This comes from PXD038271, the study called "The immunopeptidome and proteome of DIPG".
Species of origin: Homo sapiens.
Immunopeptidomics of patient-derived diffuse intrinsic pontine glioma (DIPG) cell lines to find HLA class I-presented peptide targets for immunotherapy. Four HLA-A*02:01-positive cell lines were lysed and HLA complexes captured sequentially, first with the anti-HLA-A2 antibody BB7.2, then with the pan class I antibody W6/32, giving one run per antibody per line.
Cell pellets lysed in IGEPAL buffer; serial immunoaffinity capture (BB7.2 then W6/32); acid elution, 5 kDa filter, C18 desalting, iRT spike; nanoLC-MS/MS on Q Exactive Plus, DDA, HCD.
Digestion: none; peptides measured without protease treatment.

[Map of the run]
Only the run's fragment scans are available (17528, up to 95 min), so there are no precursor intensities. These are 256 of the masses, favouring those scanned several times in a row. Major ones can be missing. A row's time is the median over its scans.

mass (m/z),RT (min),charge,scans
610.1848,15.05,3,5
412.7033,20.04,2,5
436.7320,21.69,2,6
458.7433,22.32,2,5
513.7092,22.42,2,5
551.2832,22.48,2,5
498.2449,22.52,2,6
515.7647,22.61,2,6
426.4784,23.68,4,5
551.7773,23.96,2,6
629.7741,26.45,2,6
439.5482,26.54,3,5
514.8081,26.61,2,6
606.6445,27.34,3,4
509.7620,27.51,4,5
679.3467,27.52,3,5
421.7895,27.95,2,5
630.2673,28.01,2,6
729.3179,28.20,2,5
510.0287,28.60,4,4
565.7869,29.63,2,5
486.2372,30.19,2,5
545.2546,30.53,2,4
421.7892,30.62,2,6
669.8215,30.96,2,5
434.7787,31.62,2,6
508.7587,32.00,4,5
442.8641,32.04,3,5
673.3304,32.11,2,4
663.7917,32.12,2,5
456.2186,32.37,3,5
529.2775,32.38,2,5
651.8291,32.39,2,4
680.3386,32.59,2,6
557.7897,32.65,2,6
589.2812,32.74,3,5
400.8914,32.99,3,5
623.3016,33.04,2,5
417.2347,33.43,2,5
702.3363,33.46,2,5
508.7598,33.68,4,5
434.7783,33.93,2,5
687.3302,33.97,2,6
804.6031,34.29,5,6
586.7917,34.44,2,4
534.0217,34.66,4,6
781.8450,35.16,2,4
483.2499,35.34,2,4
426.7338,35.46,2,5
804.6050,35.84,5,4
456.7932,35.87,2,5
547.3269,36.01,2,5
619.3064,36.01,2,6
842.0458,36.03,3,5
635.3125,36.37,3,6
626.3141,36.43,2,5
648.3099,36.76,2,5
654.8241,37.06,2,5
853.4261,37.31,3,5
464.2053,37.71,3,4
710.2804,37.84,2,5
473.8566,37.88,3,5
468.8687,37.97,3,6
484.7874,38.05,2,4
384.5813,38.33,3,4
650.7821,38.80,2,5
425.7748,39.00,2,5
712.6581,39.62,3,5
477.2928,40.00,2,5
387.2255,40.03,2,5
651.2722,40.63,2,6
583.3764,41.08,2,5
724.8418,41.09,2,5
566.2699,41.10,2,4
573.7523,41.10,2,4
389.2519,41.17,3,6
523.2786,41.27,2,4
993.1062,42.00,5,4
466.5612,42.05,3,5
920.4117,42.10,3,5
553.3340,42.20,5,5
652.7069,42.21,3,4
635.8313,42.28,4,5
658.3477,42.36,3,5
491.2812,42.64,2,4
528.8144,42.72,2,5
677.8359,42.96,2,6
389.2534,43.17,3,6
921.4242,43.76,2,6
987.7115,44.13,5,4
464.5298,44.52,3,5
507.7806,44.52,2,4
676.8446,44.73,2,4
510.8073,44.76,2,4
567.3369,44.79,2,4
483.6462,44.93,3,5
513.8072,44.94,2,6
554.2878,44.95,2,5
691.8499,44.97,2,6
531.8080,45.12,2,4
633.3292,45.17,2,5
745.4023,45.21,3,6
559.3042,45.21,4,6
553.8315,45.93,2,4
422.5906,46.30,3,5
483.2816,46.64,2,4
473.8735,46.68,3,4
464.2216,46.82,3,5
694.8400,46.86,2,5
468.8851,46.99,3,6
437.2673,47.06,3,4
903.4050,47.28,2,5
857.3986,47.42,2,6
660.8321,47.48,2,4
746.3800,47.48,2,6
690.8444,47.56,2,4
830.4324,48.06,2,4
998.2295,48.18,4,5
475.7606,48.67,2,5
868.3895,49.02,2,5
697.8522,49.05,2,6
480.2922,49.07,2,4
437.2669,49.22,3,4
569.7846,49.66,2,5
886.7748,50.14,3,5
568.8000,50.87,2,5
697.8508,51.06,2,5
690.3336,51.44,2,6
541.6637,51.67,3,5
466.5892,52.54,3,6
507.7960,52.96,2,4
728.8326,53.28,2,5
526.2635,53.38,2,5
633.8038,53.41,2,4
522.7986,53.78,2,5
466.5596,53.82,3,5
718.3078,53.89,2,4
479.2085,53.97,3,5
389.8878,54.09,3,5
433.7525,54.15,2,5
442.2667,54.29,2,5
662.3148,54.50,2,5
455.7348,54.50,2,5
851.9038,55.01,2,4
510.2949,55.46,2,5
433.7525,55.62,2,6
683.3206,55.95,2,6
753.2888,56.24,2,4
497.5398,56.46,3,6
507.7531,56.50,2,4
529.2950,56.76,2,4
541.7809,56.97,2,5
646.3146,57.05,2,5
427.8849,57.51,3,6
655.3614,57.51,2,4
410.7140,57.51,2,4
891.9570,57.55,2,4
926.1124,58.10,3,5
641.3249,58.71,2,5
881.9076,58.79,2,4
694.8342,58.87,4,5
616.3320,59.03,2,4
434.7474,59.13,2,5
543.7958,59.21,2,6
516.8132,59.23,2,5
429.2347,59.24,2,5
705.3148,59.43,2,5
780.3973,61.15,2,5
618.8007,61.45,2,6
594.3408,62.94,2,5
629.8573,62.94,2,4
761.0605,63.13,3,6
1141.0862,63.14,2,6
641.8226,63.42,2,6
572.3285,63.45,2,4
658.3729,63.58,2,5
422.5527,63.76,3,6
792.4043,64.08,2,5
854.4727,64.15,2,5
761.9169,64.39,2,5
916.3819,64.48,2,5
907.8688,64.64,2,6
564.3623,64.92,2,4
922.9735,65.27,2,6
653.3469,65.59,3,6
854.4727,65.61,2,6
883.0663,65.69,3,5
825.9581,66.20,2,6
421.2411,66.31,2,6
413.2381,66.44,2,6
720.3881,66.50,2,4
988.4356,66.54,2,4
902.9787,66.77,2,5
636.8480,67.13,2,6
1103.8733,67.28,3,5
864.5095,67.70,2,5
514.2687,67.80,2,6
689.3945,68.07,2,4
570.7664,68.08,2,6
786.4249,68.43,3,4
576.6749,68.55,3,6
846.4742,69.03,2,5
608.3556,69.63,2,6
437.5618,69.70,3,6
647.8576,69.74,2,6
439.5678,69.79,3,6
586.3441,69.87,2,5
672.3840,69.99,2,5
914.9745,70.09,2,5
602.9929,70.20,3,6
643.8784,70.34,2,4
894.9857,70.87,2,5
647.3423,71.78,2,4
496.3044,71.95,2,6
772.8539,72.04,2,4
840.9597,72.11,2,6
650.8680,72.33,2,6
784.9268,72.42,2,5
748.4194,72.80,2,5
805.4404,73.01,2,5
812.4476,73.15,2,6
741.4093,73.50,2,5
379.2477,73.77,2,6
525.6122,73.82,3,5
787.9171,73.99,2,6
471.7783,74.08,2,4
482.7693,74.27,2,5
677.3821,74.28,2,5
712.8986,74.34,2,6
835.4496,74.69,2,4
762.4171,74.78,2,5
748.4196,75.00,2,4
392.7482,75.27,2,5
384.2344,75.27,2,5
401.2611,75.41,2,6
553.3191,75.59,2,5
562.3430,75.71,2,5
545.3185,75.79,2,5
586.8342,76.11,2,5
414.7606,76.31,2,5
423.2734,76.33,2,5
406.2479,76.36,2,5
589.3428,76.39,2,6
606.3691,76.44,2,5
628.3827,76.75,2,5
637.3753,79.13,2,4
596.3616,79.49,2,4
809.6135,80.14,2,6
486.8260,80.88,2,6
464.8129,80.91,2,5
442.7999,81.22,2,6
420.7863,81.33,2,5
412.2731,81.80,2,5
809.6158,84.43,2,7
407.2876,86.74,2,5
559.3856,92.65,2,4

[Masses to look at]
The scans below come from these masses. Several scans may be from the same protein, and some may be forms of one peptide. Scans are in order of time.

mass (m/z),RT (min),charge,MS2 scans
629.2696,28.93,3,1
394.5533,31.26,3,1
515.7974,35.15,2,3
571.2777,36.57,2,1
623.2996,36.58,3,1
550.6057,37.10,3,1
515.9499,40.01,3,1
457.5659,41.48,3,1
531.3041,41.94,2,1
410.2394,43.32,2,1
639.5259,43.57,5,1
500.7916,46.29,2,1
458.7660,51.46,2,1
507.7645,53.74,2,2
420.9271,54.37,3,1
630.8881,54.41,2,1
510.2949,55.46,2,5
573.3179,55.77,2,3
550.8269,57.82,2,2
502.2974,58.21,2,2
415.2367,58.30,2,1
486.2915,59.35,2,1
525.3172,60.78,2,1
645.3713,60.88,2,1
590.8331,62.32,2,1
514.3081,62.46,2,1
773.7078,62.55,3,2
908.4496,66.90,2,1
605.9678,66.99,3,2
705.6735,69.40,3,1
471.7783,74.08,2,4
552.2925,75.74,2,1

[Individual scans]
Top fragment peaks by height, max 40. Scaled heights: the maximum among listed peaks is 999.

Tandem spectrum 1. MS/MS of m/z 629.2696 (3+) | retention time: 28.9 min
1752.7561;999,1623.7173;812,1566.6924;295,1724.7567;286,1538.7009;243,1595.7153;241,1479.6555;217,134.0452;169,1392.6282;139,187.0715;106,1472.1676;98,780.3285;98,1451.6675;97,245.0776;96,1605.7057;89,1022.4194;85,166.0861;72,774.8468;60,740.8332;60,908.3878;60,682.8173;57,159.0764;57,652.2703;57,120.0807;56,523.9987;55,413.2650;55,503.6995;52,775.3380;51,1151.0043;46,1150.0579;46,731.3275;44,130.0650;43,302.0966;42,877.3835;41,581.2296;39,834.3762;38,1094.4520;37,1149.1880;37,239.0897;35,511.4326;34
Best candidate: FTQREGDRESWSSGED
Probability: 90%
Alternatives: -
Protein: Nestin (NES, P48681)
Matched peaks: F immonium (120.0807); y1 (134.0452); int(EG-CO) (159.0764); int(EG) (187.0715); y2-H2O (245.0776); y3-H2O (302.0966); b12-H2O++ (731.3275); b13-H2O++ (774.8468); b13-NH3++ (775.3380); b7 (834.3762); b11 (1392.6282); a12 (1451.6675); b12 (1479.6555); a13 (1538.7009); b13 (1566.6924); a14 (1595.7153); b14-H2O (1605.7057); b14 (1623.7173); a15 (1724.7567); b15 (1752.7561)

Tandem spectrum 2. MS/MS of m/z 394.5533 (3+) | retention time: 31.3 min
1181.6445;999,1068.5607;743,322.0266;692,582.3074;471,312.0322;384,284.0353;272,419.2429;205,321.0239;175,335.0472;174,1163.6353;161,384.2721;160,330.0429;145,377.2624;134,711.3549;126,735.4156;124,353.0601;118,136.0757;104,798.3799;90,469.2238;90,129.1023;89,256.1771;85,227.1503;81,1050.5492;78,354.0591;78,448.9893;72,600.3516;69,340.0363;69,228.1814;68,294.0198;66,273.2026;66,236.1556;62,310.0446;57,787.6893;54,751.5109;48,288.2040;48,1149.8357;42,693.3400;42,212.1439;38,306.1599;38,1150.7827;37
Best candidate: RVKSEYMRL
Probability: 99%
Alternatives: -
Protein: Histone-lysine N-methyltransferase EZH2 (EZH2, Q15910)
Matched peaks: Y immonium (136.0757); b4-H2O++ (227.1503); a2 (228.1814); b4++ (236.1556); b2 (256.1771); y2 (288.2040); b3 (384.2721); y3 (419.2429); y4 (582.3074); b5 (600.3516); y5-H2O (693.3400); y5 (711.3549); y6 (798.3799); b8 (1050.5492); precursor (1181.6445)

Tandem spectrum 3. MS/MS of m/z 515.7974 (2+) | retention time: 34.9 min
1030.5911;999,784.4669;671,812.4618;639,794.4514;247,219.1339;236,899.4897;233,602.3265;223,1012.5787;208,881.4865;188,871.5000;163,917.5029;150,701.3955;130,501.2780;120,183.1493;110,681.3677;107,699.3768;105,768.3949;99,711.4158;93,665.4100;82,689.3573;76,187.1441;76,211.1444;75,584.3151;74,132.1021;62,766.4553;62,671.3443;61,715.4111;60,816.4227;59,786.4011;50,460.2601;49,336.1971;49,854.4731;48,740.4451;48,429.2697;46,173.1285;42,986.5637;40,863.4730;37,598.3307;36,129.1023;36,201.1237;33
Best candidate: RTKDTPLSL
Probability: 99%
Alternatives: -
Protein: Ankyrin repeat and KH domain-containing protein 1 (ANKHD1, Q8IWZ3) (or a close relative)
Matched peaks: y1 (132.1021); y2-H2O (201.1237); y2 (219.1339); y4 (429.2697); b4 (501.2780); b5-H2O (584.3151); b5 (602.3265); b6-H2O (681.3677); b6 (699.3768); a7 (784.4669); b7-H2O (794.4514); b7 (812.4618); a8 (871.5000); b8-H2O (881.4865); b8 (899.4897); precursor (1030.5911)

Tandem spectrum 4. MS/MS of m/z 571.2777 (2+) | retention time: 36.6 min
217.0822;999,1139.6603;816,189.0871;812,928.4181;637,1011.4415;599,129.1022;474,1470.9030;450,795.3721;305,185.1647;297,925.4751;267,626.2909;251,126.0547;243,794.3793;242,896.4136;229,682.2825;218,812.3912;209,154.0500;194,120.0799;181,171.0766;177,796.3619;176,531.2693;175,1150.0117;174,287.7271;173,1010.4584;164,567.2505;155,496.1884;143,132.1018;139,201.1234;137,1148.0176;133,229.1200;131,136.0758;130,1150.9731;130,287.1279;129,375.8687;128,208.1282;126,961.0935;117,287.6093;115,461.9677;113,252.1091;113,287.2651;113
Best candidate: SELSVHNENL
Probability: 99%
Alternatives: -
Protein: Nesprin-1 (SYNE1, Q8NF91)
Matched peaks: y1 (132.1018); a2 (189.0871); b2 (217.0822); y2-NH3 (229.1200); y5 (626.2909); y7-H2O (794.3793); y7-NH3 (795.3721); y7 (812.3912); b8 (896.4136); y8 (925.4751); b9 (1010.4584)

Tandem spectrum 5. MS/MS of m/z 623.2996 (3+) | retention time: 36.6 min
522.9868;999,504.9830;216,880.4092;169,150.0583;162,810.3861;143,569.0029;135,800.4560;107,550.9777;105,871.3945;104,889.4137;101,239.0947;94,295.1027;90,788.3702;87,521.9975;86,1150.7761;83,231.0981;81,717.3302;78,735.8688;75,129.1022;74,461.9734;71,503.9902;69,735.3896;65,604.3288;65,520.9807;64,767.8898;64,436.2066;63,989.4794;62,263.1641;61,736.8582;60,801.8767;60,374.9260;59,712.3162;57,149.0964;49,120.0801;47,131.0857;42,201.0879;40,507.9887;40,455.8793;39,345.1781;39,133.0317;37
Best candidate: YRGPAGDATVASEKESVM
Probability: 90%
Alternatives: -
Protein: Neutral amino acid transporter B(0) (SLC1A5, Q15758)
Matched peaks: y1 (150.0583); int(SEK) (345.1781); b9-H2O++ (436.2066); b7 (717.3302); b8 (788.3702); b16-NH3++ (801.8767); b16++ (810.3861); y8 (880.4092); b9 (889.4137)

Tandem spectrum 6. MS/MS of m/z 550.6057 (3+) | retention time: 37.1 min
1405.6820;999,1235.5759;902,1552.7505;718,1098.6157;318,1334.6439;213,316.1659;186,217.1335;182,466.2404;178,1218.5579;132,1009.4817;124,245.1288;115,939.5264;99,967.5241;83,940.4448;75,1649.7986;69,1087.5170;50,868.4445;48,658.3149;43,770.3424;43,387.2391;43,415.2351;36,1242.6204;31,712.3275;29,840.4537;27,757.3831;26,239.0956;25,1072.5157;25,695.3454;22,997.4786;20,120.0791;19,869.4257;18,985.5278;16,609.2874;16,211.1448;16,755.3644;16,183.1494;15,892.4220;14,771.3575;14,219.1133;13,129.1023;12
Best candidate: PFAVPEGRSQDARGY
Probability: 90%
Alternatives: -
Protein: Type-1 angiotensin II receptor-associated protein (AGTRAP, Q6RW13)
Matched peaks: F immonium (120.0791); a2 (217.1335); int(FA) (219.1133); b2 (245.1288); b3 (316.1659); a4 (387.2391); b4 (415.2351); y4 (466.2404); y11-H2O++ (609.2874); y9 (1009.4817); y11-NH3 (1218.5579); y11 (1235.5759); y12 (1334.6439); y13 (1405.6820); y14 (1552.7505); precursor (1649.7986)

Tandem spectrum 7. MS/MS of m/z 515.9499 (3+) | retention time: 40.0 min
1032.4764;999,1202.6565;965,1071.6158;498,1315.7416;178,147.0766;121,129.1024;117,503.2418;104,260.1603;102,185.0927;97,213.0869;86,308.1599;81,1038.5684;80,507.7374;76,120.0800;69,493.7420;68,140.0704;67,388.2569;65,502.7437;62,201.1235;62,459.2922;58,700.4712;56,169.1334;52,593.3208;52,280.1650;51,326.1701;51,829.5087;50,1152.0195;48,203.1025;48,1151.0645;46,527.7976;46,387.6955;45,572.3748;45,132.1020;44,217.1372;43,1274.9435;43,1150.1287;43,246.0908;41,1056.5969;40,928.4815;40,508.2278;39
Best candidate: ETIMNQEKLAKLQ
Probability: 99%
Alternatives: -
Protein: Transcription factor BTF3 (BTF3, P20290)
Matched peaks: y1 (147.0766); a2 (203.1025); b2-H2O (213.0869); int(MN) (246.0908); y2 (260.1603); b3-H2O (326.1701); y3 (388.2569); y4 (459.2922); y9-NH3++ (527.7976); y5 (572.3748); y10-NH3++ (593.3208); y6 (700.4712); y7 (829.5087); y9 (1071.6158); y10 (1202.6565); y11 (1315.7416)

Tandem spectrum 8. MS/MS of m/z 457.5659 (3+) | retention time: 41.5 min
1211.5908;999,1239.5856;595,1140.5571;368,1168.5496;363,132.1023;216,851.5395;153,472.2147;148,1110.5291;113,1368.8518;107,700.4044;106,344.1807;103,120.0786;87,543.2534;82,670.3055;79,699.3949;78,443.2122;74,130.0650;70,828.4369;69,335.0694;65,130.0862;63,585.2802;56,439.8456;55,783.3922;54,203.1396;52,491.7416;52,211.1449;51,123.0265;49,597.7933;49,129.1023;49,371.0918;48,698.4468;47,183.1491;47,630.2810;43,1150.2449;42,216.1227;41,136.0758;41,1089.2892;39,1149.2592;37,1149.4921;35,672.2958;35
Best candidate: REEGAEGRPWAL
Probability: 99%
Alternatives: -
Protein: Kinesin-like protein KIF22 (KIF22, Q14807)
Matched peaks: y1 (132.1023); y2 (203.1396); b8++ (443.2122); b4 (472.2147); b9++ (491.7416); b5 (543.2534); b6 (672.2958); y6 (699.3949); y7 (828.4369); a10 (1140.5571); b10 (1168.5496); a11 (1211.5908); b11 (1239.5856)

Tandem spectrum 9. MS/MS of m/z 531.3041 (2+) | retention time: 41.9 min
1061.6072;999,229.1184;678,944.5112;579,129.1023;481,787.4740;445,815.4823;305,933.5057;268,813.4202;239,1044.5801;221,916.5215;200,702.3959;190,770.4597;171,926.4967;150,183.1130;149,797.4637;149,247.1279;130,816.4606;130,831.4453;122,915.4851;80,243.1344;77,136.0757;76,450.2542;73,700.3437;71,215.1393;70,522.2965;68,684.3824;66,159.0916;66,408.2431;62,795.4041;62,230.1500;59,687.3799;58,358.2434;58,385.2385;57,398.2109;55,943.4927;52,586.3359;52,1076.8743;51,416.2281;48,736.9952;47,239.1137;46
Best candidate: KTKWGTIEV
Probability: 99%
Alternatives: -
Protein: Septin-9 (SEPTIN9, Q9UHD8)
Matched peaks: W immonium (159.0916); int(TI) (215.1393); y2-H2O (229.1184); b2 (230.1500); int(IE) (243.1344); y2 (247.1279); b3 (358.2434); b7++ (408.2431); int(TKW) (416.2281); precursor-H2O++ (522.2965); b6-H2O (684.3824); b6 (702.3959); b7-H2O (797.4637); b7 (815.4823); y8-H2O (915.4851); a8 (916.5215); b8-H2O (926.4967); y8 (933.5057); b8 (944.5112); precursor (1061.6072)

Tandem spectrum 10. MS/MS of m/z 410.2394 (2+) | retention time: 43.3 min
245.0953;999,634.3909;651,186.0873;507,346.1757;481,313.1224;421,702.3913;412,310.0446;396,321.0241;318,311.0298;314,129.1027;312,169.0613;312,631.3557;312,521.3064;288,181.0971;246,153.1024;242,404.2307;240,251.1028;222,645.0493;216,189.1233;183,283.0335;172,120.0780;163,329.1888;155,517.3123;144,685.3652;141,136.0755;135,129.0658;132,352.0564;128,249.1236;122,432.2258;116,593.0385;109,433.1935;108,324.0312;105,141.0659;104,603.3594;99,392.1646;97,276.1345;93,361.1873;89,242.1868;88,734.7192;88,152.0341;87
Best candidate: GQLKGFAV
Probability: 95%
Alternatives: -
Protein: Ribonucleoprotein PTB-binding 1 (RAVER1, Q8IY67)
Matched peaks: b2-NH3 (169.0613); b2 (186.0873); y2 (189.1233); int(GFA) (276.1345); int(KGFA) (404.2307); y5 (521.3064); a6 (603.3594); b6 (631.3557); y6 (634.3909); b7-NH3 (685.3652); b7 (702.3913)

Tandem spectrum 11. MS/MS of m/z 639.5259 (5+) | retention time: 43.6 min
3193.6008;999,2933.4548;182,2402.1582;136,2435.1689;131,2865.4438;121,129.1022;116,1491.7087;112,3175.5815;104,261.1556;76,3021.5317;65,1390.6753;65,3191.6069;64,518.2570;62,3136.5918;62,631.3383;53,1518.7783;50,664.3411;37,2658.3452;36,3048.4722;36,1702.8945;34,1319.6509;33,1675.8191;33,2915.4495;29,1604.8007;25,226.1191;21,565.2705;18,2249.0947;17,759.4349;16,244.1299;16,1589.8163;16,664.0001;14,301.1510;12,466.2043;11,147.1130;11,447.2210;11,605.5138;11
Best candidate: unidentified

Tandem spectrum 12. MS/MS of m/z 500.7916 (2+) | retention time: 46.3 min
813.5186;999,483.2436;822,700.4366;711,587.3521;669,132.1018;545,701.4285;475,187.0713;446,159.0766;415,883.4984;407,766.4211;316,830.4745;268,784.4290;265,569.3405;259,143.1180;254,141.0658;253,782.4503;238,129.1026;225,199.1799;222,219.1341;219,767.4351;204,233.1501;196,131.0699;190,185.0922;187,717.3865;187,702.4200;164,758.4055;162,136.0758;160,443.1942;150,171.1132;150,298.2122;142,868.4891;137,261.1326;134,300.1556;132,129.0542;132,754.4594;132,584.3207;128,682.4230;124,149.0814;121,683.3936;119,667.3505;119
Best candidate: GLIDRQVTV
Probability: 85%
Alternatives: -
Protein: Microtubule-actin cross-linking factor 1, isoforms 1/2/3/4/5 (MACF1, Q9UPN3)
Matched peaks: a2 (143.1180); b2 (171.1132); y2 (219.1341); b6 (683.3936); y6 (717.3865); a7 (754.4594); b7 (782.4503); y7 (830.4745); b8 (883.4984)

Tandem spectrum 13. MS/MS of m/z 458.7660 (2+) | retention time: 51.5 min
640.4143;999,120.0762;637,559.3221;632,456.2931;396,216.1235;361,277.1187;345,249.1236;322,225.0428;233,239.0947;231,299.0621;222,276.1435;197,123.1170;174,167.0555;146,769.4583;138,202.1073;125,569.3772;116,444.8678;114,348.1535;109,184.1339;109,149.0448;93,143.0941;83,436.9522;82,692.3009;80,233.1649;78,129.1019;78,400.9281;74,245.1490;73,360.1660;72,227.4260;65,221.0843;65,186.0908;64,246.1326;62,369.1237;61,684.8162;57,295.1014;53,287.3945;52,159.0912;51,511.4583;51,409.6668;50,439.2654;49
Best candidate: FEAIPRAL
Probability: 99%
Alternatives: -
Protein: T-complex protein 1 subunit theta (CCT8, P50990)
Matched peaks: a2 (249.1236); b2 (277.1187); b3 (348.1535); y4-NH3 (439.2654); y4 (456.2931); y5 (569.3772); y6 (640.4143); y7 (769.4583)

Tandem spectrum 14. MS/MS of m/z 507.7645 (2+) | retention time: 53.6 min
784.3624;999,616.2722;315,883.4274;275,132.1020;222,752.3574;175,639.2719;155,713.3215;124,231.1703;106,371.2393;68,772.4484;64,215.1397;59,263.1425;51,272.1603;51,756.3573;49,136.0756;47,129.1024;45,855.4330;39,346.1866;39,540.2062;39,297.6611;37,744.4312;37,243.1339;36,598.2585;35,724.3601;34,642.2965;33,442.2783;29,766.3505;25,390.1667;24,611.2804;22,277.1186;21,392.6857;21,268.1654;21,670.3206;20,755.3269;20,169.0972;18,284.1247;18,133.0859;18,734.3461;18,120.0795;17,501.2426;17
Best candidate: KEGWDPAVL
Probability: 99%
Alternatives: -
Protein: Nestin (NES, P48681)
Matched peaks: y1 (132.1020); int(PA) (169.0972); y2 (231.1703); int(PAV) (268.1654); int(DPA) (284.1247); b7++ (392.6857); b4 (501.2426); b5-H2O (598.2585); b5 (616.2722); b6 (713.3215); b7-H2O (766.3505); b7 (784.3624); a8 (855.4330); b8 (883.4274)

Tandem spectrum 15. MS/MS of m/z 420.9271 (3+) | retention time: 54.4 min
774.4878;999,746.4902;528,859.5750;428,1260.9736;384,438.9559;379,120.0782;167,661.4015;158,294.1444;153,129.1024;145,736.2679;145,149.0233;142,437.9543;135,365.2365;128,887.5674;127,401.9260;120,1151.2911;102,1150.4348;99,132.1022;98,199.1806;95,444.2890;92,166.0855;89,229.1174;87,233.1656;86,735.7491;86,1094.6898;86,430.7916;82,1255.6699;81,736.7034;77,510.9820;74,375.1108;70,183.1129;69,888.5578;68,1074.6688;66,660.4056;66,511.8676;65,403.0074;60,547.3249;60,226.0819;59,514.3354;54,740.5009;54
Best candidate: KVKSAFLLQNL
Probability: 99%
Alternatives: -
Protein: Hsp70-binding protein 1 (HSPBP1, Q9NZL4)
Matched peaks: F immonium (120.0782); y1 (132.1022); y2-NH3 (229.1174); b8++ (444.2890); b5 (514.3354); b6 (661.4015); a7 (746.4902); b7 (774.4878); a8 (859.5750); b8 (887.5674)

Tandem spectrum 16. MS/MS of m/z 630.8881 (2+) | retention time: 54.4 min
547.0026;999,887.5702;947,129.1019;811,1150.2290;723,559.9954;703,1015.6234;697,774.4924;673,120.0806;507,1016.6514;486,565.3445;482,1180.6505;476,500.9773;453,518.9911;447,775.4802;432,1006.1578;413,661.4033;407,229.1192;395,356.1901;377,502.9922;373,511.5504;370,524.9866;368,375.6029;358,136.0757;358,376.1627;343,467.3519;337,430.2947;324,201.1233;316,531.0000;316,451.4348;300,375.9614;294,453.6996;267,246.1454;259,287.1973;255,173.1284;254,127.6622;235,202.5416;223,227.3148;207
Same neutral mass as scan 15, at another charge and at about the same time. The peaks in common include that scan's b6, b7 and b8.
Best candidate: KVKSAFLLQNL
Probability: 99%
Alternatives: -
Protein: Hsp70-binding protein 1 (HSPBP1, Q9NZL4)
Matched peaks: F immonium (120.0806); y2-NH3 (229.1192); y2 (246.1454); y3-H2O (356.1901); b10++ (565.3445); b6 (661.4033); b7 (774.4924); b8 (887.5702); b9 (1015.6234)

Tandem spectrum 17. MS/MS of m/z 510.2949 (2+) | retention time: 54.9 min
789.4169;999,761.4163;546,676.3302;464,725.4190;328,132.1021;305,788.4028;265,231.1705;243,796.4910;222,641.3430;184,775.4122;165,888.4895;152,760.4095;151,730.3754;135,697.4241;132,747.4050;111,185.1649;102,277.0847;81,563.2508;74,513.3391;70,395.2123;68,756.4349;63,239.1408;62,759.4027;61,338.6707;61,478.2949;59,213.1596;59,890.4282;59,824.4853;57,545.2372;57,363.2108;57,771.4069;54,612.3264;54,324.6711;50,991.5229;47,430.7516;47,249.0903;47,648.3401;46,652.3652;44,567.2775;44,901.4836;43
Best candidate: M[Oxidation]ESKALLVL
Probability: 99%
Alternatives: -
Protein: Lipoprotein lipase (LPL, P06858)
Matched peaks: y1 (132.1021); y2-H2O (213.1596); y2 (231.1705); a2 (249.0903); b2 (277.0847); b6++ (338.6707); b7++ (395.2123); precursor-CH4SO++ (478.2949); b5-H2O (545.2372); b5 (563.2508); a6 (648.3401); b6 (676.3302); b7-CH4SO (725.4190); b7-H2O (771.4069); b7 (789.4169); b8-CH4SO (824.4853); b8 (888.4895)

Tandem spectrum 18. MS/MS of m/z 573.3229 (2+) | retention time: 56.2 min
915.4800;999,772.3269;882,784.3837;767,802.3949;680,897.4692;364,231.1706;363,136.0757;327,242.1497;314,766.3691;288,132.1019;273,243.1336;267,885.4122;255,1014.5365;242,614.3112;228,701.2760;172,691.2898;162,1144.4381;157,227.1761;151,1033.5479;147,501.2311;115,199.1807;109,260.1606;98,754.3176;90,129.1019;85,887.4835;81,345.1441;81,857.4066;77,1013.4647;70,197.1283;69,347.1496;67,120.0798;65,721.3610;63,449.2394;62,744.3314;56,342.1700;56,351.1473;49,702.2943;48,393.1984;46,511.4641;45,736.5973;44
Best candidate: KEDGAISTIVL
Probability: 99%
Alternatives: -
Protein: T-complex protein 1 subunit theta (CCT8, P50990)
Matched peaks: y1 (132.1019); y2 (231.1706); int(GAI) (242.1497); b7-H2O++ (342.1700); b9-H2O++ (449.2394); b5 (501.2311); b6 (614.3112); b8-H2O (784.3837); b8 (802.3949); a9 (887.4835); b9-H2O (897.4692); b9 (915.4800)

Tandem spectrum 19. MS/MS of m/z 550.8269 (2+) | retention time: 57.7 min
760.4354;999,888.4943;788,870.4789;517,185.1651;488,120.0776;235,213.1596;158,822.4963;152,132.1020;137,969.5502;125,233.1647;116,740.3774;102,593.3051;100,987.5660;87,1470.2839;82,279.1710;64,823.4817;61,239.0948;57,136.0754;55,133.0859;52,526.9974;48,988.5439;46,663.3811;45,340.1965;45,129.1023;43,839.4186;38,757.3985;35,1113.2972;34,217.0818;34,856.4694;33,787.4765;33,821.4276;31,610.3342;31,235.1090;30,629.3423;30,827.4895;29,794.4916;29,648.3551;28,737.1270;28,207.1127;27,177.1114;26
Best candidate: LVQPRVEFI
Probability: 98%
Alternatives: -
Protein: Importin subunit beta-1 (KPNB1, Q14974)
Matched peaks: y1 (132.1020); a2 (185.1651); b2 (213.1596); y2 (279.1710); int(PRVEF) (629.3423); y5 (663.3811); y6 (760.4354); y7-H2O (870.4789); y7 (888.4943); b8 (969.5502); y8 (987.5660)

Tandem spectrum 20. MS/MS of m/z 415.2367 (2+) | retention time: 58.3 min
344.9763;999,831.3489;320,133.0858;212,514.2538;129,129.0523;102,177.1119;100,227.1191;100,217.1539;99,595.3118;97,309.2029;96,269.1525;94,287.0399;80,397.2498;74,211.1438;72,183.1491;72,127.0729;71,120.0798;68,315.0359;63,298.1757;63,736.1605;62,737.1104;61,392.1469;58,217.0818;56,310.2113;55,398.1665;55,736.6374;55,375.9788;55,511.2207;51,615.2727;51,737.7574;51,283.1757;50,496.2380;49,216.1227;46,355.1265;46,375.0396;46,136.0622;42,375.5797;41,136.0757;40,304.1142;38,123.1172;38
Best candidate: SESPIVVV
Probability: 90%
Alternatives: -
Protein: Signal peptidase complex catalytic subunit SEC11A (SEC11A, P67812) (or a close relative)
Matched peaks: b2 (217.0818); y2 (217.1539); b3 (304.1142); b5-H2O (496.2380); b5 (514.2538); b6-H2O (595.3118)

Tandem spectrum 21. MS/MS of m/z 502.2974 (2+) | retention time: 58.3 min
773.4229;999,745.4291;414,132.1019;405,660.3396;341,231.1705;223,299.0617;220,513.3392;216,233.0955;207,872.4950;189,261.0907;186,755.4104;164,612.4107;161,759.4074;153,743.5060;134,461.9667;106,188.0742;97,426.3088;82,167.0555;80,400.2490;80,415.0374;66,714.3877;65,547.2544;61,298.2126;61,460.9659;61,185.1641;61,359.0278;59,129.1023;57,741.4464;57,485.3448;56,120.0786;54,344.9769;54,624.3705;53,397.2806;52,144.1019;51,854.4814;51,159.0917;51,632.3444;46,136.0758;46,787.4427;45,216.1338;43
Against scan 17, this peptide measures about 16.00 Da lighter. The peaks in common include scan 17's y1 and y2. Moved by the same mass: scan 17's b2 to 261.0907, b5 to 547.2544, b6 to 660.3396, b7 to 773.4229, b8 to 872.4950.
Best candidate: MESKALLVL
Probability: 99%
Alternatives: -
Protein: Lipoprotein lipase (LPL, P06858)
Matched peaks: y1 (132.1019); int(SK) (216.1338); y2 (231.1705); a2 (233.0955); b2 (261.0907); int(ALL) (298.2126); int(ALLV) (397.2806); int(KALL) (426.3088); b5 (547.2544); a6 (632.3444); b6 (660.3396); y7 (743.5060); a7 (745.4291); b7-H2O (755.4104); b7 (773.4229); b8-H2O (854.4814); b8 (872.4950)

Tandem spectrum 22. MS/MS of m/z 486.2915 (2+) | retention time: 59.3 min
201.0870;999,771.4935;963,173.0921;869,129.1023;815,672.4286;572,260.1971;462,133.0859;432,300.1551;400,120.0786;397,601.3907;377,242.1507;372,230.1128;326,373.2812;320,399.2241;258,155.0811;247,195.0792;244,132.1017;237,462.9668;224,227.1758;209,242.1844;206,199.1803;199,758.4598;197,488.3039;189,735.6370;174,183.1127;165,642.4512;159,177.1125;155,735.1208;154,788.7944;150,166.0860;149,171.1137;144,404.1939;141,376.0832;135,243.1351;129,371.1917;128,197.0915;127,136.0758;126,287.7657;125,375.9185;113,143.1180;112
Best candidate: AEVALDLKI
Probability: 99%
Alternatives: -
Protein: Nesprin-1 (SYNE1, Q8NF91)
Matched peaks: y1 (132.1017); int(VA-CO) (143.1180); int(VA) (171.1137); a2 (173.0921); b2 (201.0870); y2-H2O (242.1844); y2 (260.1971); b3 (300.1551); b4 (371.1917); y3 (373.2812); int(VALD) (399.2241); y4 (488.3039); y5 (601.3907); y6 (672.4286); y7 (771.4935)

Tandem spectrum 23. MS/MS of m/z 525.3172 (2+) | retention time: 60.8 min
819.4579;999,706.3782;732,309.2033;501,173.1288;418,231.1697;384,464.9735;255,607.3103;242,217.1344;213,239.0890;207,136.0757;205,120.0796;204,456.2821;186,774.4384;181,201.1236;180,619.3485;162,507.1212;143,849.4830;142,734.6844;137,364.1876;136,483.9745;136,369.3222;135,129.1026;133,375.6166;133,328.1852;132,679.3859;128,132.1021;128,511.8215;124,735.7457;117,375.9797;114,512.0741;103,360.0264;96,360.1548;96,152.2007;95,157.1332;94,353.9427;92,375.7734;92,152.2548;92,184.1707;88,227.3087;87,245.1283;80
Best candidate: SLYKDVILV
Probability: 80%
Alternatives: -
Protein: Beta-galactoside alpha-2,6-sialyltransferase 2 (ST6GAL2, Q96JF0), if the peptide is right
Matched peaks: Y immonium (136.0757); a2 (173.1288); b2 (201.1236); y2 (231.1697); int(DVI) (328.1852); b3 (364.1876); int(KDVI) (456.2821); b5 (607.3103); b6 (706.3782); b7 (819.4579)

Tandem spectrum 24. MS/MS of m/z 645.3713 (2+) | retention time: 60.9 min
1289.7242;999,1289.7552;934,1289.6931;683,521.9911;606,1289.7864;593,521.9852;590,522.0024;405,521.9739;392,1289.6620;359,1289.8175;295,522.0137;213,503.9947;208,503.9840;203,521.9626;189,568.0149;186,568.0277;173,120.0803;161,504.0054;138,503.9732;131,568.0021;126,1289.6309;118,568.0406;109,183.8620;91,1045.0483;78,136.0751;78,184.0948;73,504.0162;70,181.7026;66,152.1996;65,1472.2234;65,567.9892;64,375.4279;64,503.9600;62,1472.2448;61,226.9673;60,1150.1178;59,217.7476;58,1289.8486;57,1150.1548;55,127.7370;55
Best candidate: no reliable match

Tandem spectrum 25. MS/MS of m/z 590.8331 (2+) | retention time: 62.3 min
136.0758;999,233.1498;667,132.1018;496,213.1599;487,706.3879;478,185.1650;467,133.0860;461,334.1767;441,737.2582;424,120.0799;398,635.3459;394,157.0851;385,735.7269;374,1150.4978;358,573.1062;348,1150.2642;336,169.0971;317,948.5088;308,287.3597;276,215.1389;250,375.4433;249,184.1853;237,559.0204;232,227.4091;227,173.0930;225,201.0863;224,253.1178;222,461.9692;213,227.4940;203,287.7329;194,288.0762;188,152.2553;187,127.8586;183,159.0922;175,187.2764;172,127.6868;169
Best candidate: AEIAHIALETL
Probability: 99%
Alternatives: -
Protein: Flotillin-1 (FLOT1, O75955)
Matched peaks: y1 (132.1018); a2 (173.0930); b2 (201.0863); y2-H2O (215.1389); y2 (233.1498); b6 (635.3459); b7 (706.3879); b9 (948.5088)

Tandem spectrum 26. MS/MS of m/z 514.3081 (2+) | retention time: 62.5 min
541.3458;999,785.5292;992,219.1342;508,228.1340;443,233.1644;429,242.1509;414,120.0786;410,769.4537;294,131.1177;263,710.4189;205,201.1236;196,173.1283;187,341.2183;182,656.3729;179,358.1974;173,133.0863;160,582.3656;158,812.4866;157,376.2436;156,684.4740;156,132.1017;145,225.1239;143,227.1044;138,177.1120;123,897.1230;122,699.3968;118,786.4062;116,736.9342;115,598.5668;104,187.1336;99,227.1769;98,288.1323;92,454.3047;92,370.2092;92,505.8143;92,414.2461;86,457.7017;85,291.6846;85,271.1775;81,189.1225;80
Best candidate: VQILQQVTV
Probability: 99%
Alternatives: -
Protein: Endophilin-A1 (SH3GL2, Q99962)
Matched peaks: y2-H2O (201.1236); y2 (219.1342); b2 (228.1340); b3 (341.2183); int(LQQ) (370.2092); b4 (454.3047); b5 (582.3656); b6 (710.4189)

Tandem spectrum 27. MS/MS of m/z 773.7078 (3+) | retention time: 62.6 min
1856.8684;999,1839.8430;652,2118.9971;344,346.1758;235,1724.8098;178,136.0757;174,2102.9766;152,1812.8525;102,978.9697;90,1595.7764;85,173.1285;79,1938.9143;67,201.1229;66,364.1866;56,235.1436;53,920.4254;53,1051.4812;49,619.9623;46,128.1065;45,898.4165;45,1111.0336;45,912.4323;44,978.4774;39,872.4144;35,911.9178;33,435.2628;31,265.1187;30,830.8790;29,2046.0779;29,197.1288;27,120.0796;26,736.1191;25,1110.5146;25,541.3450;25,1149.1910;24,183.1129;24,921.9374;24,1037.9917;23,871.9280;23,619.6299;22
Best candidate: SLYVMM[Oxidation]TVTNWFNHVRSAF
Probability: 30%
Alternatives: SLYVM[Oxidation]MTVTNWFNHVRSAF (prob. 25%)
Protein: Serine incorporator 5 (SERINC5, Q86VE9), if the peptide is right
Matched peaks (first sequence): F immonium (120.0796); Y immonium (136.0757); a2 (173.1285); b2-H2O (183.1129); b2 (201.1229); b3-H2O (346.1758); b3 (364.1866); b15-NH3++ (911.9178); b15++ (920.4254); y16++ (978.4774); y17-NH3++ (1051.4812); b15 (1839.8430); y15 (1856.8684); y16-NH3 (1938.9143); y17 (2118.9971)

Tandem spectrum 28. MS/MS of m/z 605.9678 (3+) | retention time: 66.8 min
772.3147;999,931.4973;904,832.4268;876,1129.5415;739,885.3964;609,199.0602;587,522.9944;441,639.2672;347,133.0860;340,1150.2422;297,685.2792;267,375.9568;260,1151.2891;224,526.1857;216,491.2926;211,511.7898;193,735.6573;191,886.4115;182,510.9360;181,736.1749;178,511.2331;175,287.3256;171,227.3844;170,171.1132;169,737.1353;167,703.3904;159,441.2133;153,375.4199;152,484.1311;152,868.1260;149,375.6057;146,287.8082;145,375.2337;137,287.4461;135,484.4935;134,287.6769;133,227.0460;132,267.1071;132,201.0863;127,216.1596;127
Best candidate: IGAKFWEVISDEHGID
Probability: 90%
Alternatives: -
Protein: Tubulin beta chain (TUBB, P07437) (or a close relative)
Matched peaks: b2 (171.1132); y4 (441.2133); y6 (685.2792); b6 (703.3904); y7 (772.3147); b7 (832.4268); y8 (885.3964); b8 (931.4973)

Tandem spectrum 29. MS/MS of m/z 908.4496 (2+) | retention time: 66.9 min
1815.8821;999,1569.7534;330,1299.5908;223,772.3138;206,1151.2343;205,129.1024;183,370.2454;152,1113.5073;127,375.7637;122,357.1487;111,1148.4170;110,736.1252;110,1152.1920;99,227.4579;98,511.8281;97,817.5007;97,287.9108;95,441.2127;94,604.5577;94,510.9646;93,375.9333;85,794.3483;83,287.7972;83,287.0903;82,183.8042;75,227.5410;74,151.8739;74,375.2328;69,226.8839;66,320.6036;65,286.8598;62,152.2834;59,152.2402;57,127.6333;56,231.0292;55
Best candidate: IGAKFWEVISDEHGID
Probability: 90%
Alternatives: -
Protein: Tubulin beta chain (TUBB, P07437) (or a close relative)
Matched peaks: b4 (370.2454); y4 (441.2127); y7 (772.3138); y10 (1113.5073); y11 (1299.5908)

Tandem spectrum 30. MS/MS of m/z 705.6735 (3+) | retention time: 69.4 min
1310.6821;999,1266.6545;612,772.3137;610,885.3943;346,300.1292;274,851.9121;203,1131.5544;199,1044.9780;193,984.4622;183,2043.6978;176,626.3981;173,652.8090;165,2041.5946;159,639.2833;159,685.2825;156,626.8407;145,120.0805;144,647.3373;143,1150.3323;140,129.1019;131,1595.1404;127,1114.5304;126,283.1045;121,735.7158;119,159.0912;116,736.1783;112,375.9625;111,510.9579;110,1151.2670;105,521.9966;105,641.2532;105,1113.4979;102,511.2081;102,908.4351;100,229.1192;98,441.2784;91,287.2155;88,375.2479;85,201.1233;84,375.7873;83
Against scan 28, this peptide measures about 299.12 Da heavier. Shared peaks include scan 28's y6, y7 and y8. Shifted by that mass: scan 28's b7 to 1131.5544 (b10 here).
Best candidate: GNQIGAKFWEVISDEHGID
Probability: 90%
Alternatives: -
Protein: Tubulin beta chain (TUBB, P07437) (or a close relative)
Matched peaks: F immonium (120.0805); W immonium (159.0912); y2-H2O (229.1192); b3-NH3 (283.1045); b3 (300.1292); y6 (685.2825); y7 (772.3137); y15++ (851.9121); y8 (885.3943); y16++ (908.4351); y9 (984.4622); y10 (1113.4979); b10-NH3 (1114.5304); b10 (1131.5544)

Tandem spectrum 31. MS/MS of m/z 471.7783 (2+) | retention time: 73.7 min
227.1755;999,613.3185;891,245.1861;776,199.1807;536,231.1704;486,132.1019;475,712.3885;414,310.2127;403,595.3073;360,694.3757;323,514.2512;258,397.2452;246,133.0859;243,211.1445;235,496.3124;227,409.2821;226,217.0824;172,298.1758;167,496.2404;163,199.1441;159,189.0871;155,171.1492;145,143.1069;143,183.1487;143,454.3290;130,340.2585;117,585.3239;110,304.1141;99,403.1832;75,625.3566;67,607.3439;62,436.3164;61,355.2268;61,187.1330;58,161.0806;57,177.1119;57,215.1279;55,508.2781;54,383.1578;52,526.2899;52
Compared with scan 20, this peptide measures about 113.08 Da heavier. Shared peaks include that scan's b2, b3 and b5.
Best candidate: SESPIVVVL
Probability: 99%
Alternatives: -
Protein: Signal peptidase complex catalytic subunit SEC11A (SEC11A, P67812) (or a close relative)
Matched peaks: y1 (132.1019); int(VV-CO) (171.1492); int(PI-CO) (183.1487); a2 (189.0871); int(VV) (199.1441); int(PI) (211.1445); b2 (217.0824); y2 (231.1704); int(SPI) (298.1758); b3 (304.1141); int(PIV) (310.2127); b4-H2O (383.1578); int(SPIV) (397.2452); int(PIVV) (409.2821); b5-H2O (496.2404); b5 (514.2512); a6 (585.3239); b6-H2O (595.3073); b6 (613.3185); b7-H2O (694.3757); b7 (712.3885)

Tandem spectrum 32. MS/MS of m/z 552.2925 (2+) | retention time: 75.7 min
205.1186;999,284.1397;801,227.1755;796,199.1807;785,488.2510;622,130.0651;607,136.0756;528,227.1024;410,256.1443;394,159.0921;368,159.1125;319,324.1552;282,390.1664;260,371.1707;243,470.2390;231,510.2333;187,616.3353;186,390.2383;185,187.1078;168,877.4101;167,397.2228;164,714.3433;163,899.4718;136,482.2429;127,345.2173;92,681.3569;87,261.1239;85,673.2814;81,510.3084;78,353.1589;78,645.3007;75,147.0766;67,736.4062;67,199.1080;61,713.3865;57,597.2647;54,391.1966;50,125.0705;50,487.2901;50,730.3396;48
Best candidate: LLYPEPWSV
Probability: 99%
Alternatives: -
Protein: Protein FAM181B (FAM181B, A6NEQ2)
Matched peaks: Y immonium (136.0756); W immonium (159.0921); y2-H2O (187.1078); int(PE-CO) (199.1080); a2 (199.1807); y2 (205.1186); int(PE) (227.1024); b2 (227.1755); int(PW-CO) (256.1443); int(YP) (261.1239); int(PW) (284.1397); int(PEP) (324.1552); int(PWS-H2O) (353.1589); int(PWS) (371.1707); int(YPE) (390.1664); b3 (390.2383); y3 (391.1966); y4-H2O (470.2390); b4 (487.2901); y4 (488.2510); int(PEPW) (510.2333); int(PEPWS) (597.2647); b5 (616.3353); b6 (713.3865); y6 (714.3433); y7 (877.4101); b7 (899.4718)

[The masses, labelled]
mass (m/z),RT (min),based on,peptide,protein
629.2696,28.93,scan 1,FTQREGDRESWSSGED,NES
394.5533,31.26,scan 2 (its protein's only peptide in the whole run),RVKSEYMRL,EZH2 (rests on one peptide)
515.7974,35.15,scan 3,RTKDTPLSL,ANKHD1 (or a close relative)
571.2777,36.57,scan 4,SELSVHNENL,SYNE1
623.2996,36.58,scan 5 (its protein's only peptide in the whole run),YRGPAGDATVASEKESVM,SLC1A5 (rests on one peptide)
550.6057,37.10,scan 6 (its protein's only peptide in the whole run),PFAVPEGRSQDARGY,AGTRAP (rests on one peptide)
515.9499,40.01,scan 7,ETIMNQEKLAKLQ,BTF3
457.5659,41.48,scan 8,REEGAEGRPWAL,KIF22
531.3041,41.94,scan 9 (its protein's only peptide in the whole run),KTKWGTIEV,SEPTIN9 (rests on one peptide)
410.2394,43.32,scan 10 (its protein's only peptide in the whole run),GQLKGFAV,RAVER1 (rests on one peptide)
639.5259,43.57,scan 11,unassigned,-
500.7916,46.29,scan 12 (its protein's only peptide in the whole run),GLIDRQVTV,MACF1 (rests on one peptide)
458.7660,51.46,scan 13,FEAIPRAL,CCT8
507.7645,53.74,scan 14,KEGWDPAVL,NES
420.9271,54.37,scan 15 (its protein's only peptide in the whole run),KVKSAFLLQNL,HSPBP1 (rests on one peptide)
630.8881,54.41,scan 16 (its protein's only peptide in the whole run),KVKSAFLLQNL,HSPBP1 (rests on one peptide)
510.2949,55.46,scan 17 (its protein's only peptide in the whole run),M[Oxidation]ESKALLVL,LPL (rests on one peptide)
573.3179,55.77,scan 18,KEDGAISTIVL,CCT8
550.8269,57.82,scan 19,LVQPRVEFI,KPNB1
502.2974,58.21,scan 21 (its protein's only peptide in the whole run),MESKALLVL,LPL (rests on one peptide)
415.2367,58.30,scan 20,SESPIVVV,SEC11A (or a close relative)
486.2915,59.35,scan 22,AEVALDLKI,SYNE1
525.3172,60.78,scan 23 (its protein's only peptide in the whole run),SLYKDVILV (uncertain),"ST6GAL2, if the peptide is right (rests on one peptide)"
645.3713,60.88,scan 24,unassigned,-
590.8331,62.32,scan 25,AEIAHIALETL,FLOT1
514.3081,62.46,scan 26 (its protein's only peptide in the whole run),VQILQQVTV,SH3GL2 (rests on one peptide)
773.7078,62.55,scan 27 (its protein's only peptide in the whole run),SLYVMM[Oxidation]TVTNWFNHVRSAF (only a guess),"SERINC5, if the peptide is right (rests on one peptide)"
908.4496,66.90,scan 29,IGAKFWEVISDEHGID,TUBB (or a close relative)
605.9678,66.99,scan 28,IGAKFWEVISDEHGID,TUBB (or a close relative)
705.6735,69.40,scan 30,GNQIGAKFWEVISDEHGID,TUBB (or a close relative)
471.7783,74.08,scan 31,SESPIVVVL,SEC11A (or a close relative)
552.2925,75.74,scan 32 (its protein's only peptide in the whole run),LLYPEPWSV,FAM181B (rests on one peptide)

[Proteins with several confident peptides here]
- Scans 1 and 14: 2 peptides of Nestin (NES, P48681). These scans cover residues 1329-1337 and 1606-1621 of its 1621 residues.
- Scans 4 and 22: 2 peptides of Nesprin-1 (SYNE1, Q8NF91). These scans cover residues 5401-5409 and 6141-6150 of its 8797 residues.
- Scans 13 and 18: 2 peptides of T-complex protein 1 subunit theta (CCT8, P50990). These scans cover residues 367-377 and 445-452 of its 548 residues.
- Scans 20 and 31: 2 peptides of Signal peptidase complex catalytic subunit SEC11A (SEC11A, P67812). These scans cover residues 45-53 of its 179 residues. Each could also come from a close relative.
- Scans 28, 29 and 30: 2 peptides of Tubulin beta chain (TUBB, P07437). These scans cover residues 13-31 of its 444 residues. Each could also come from a close relative.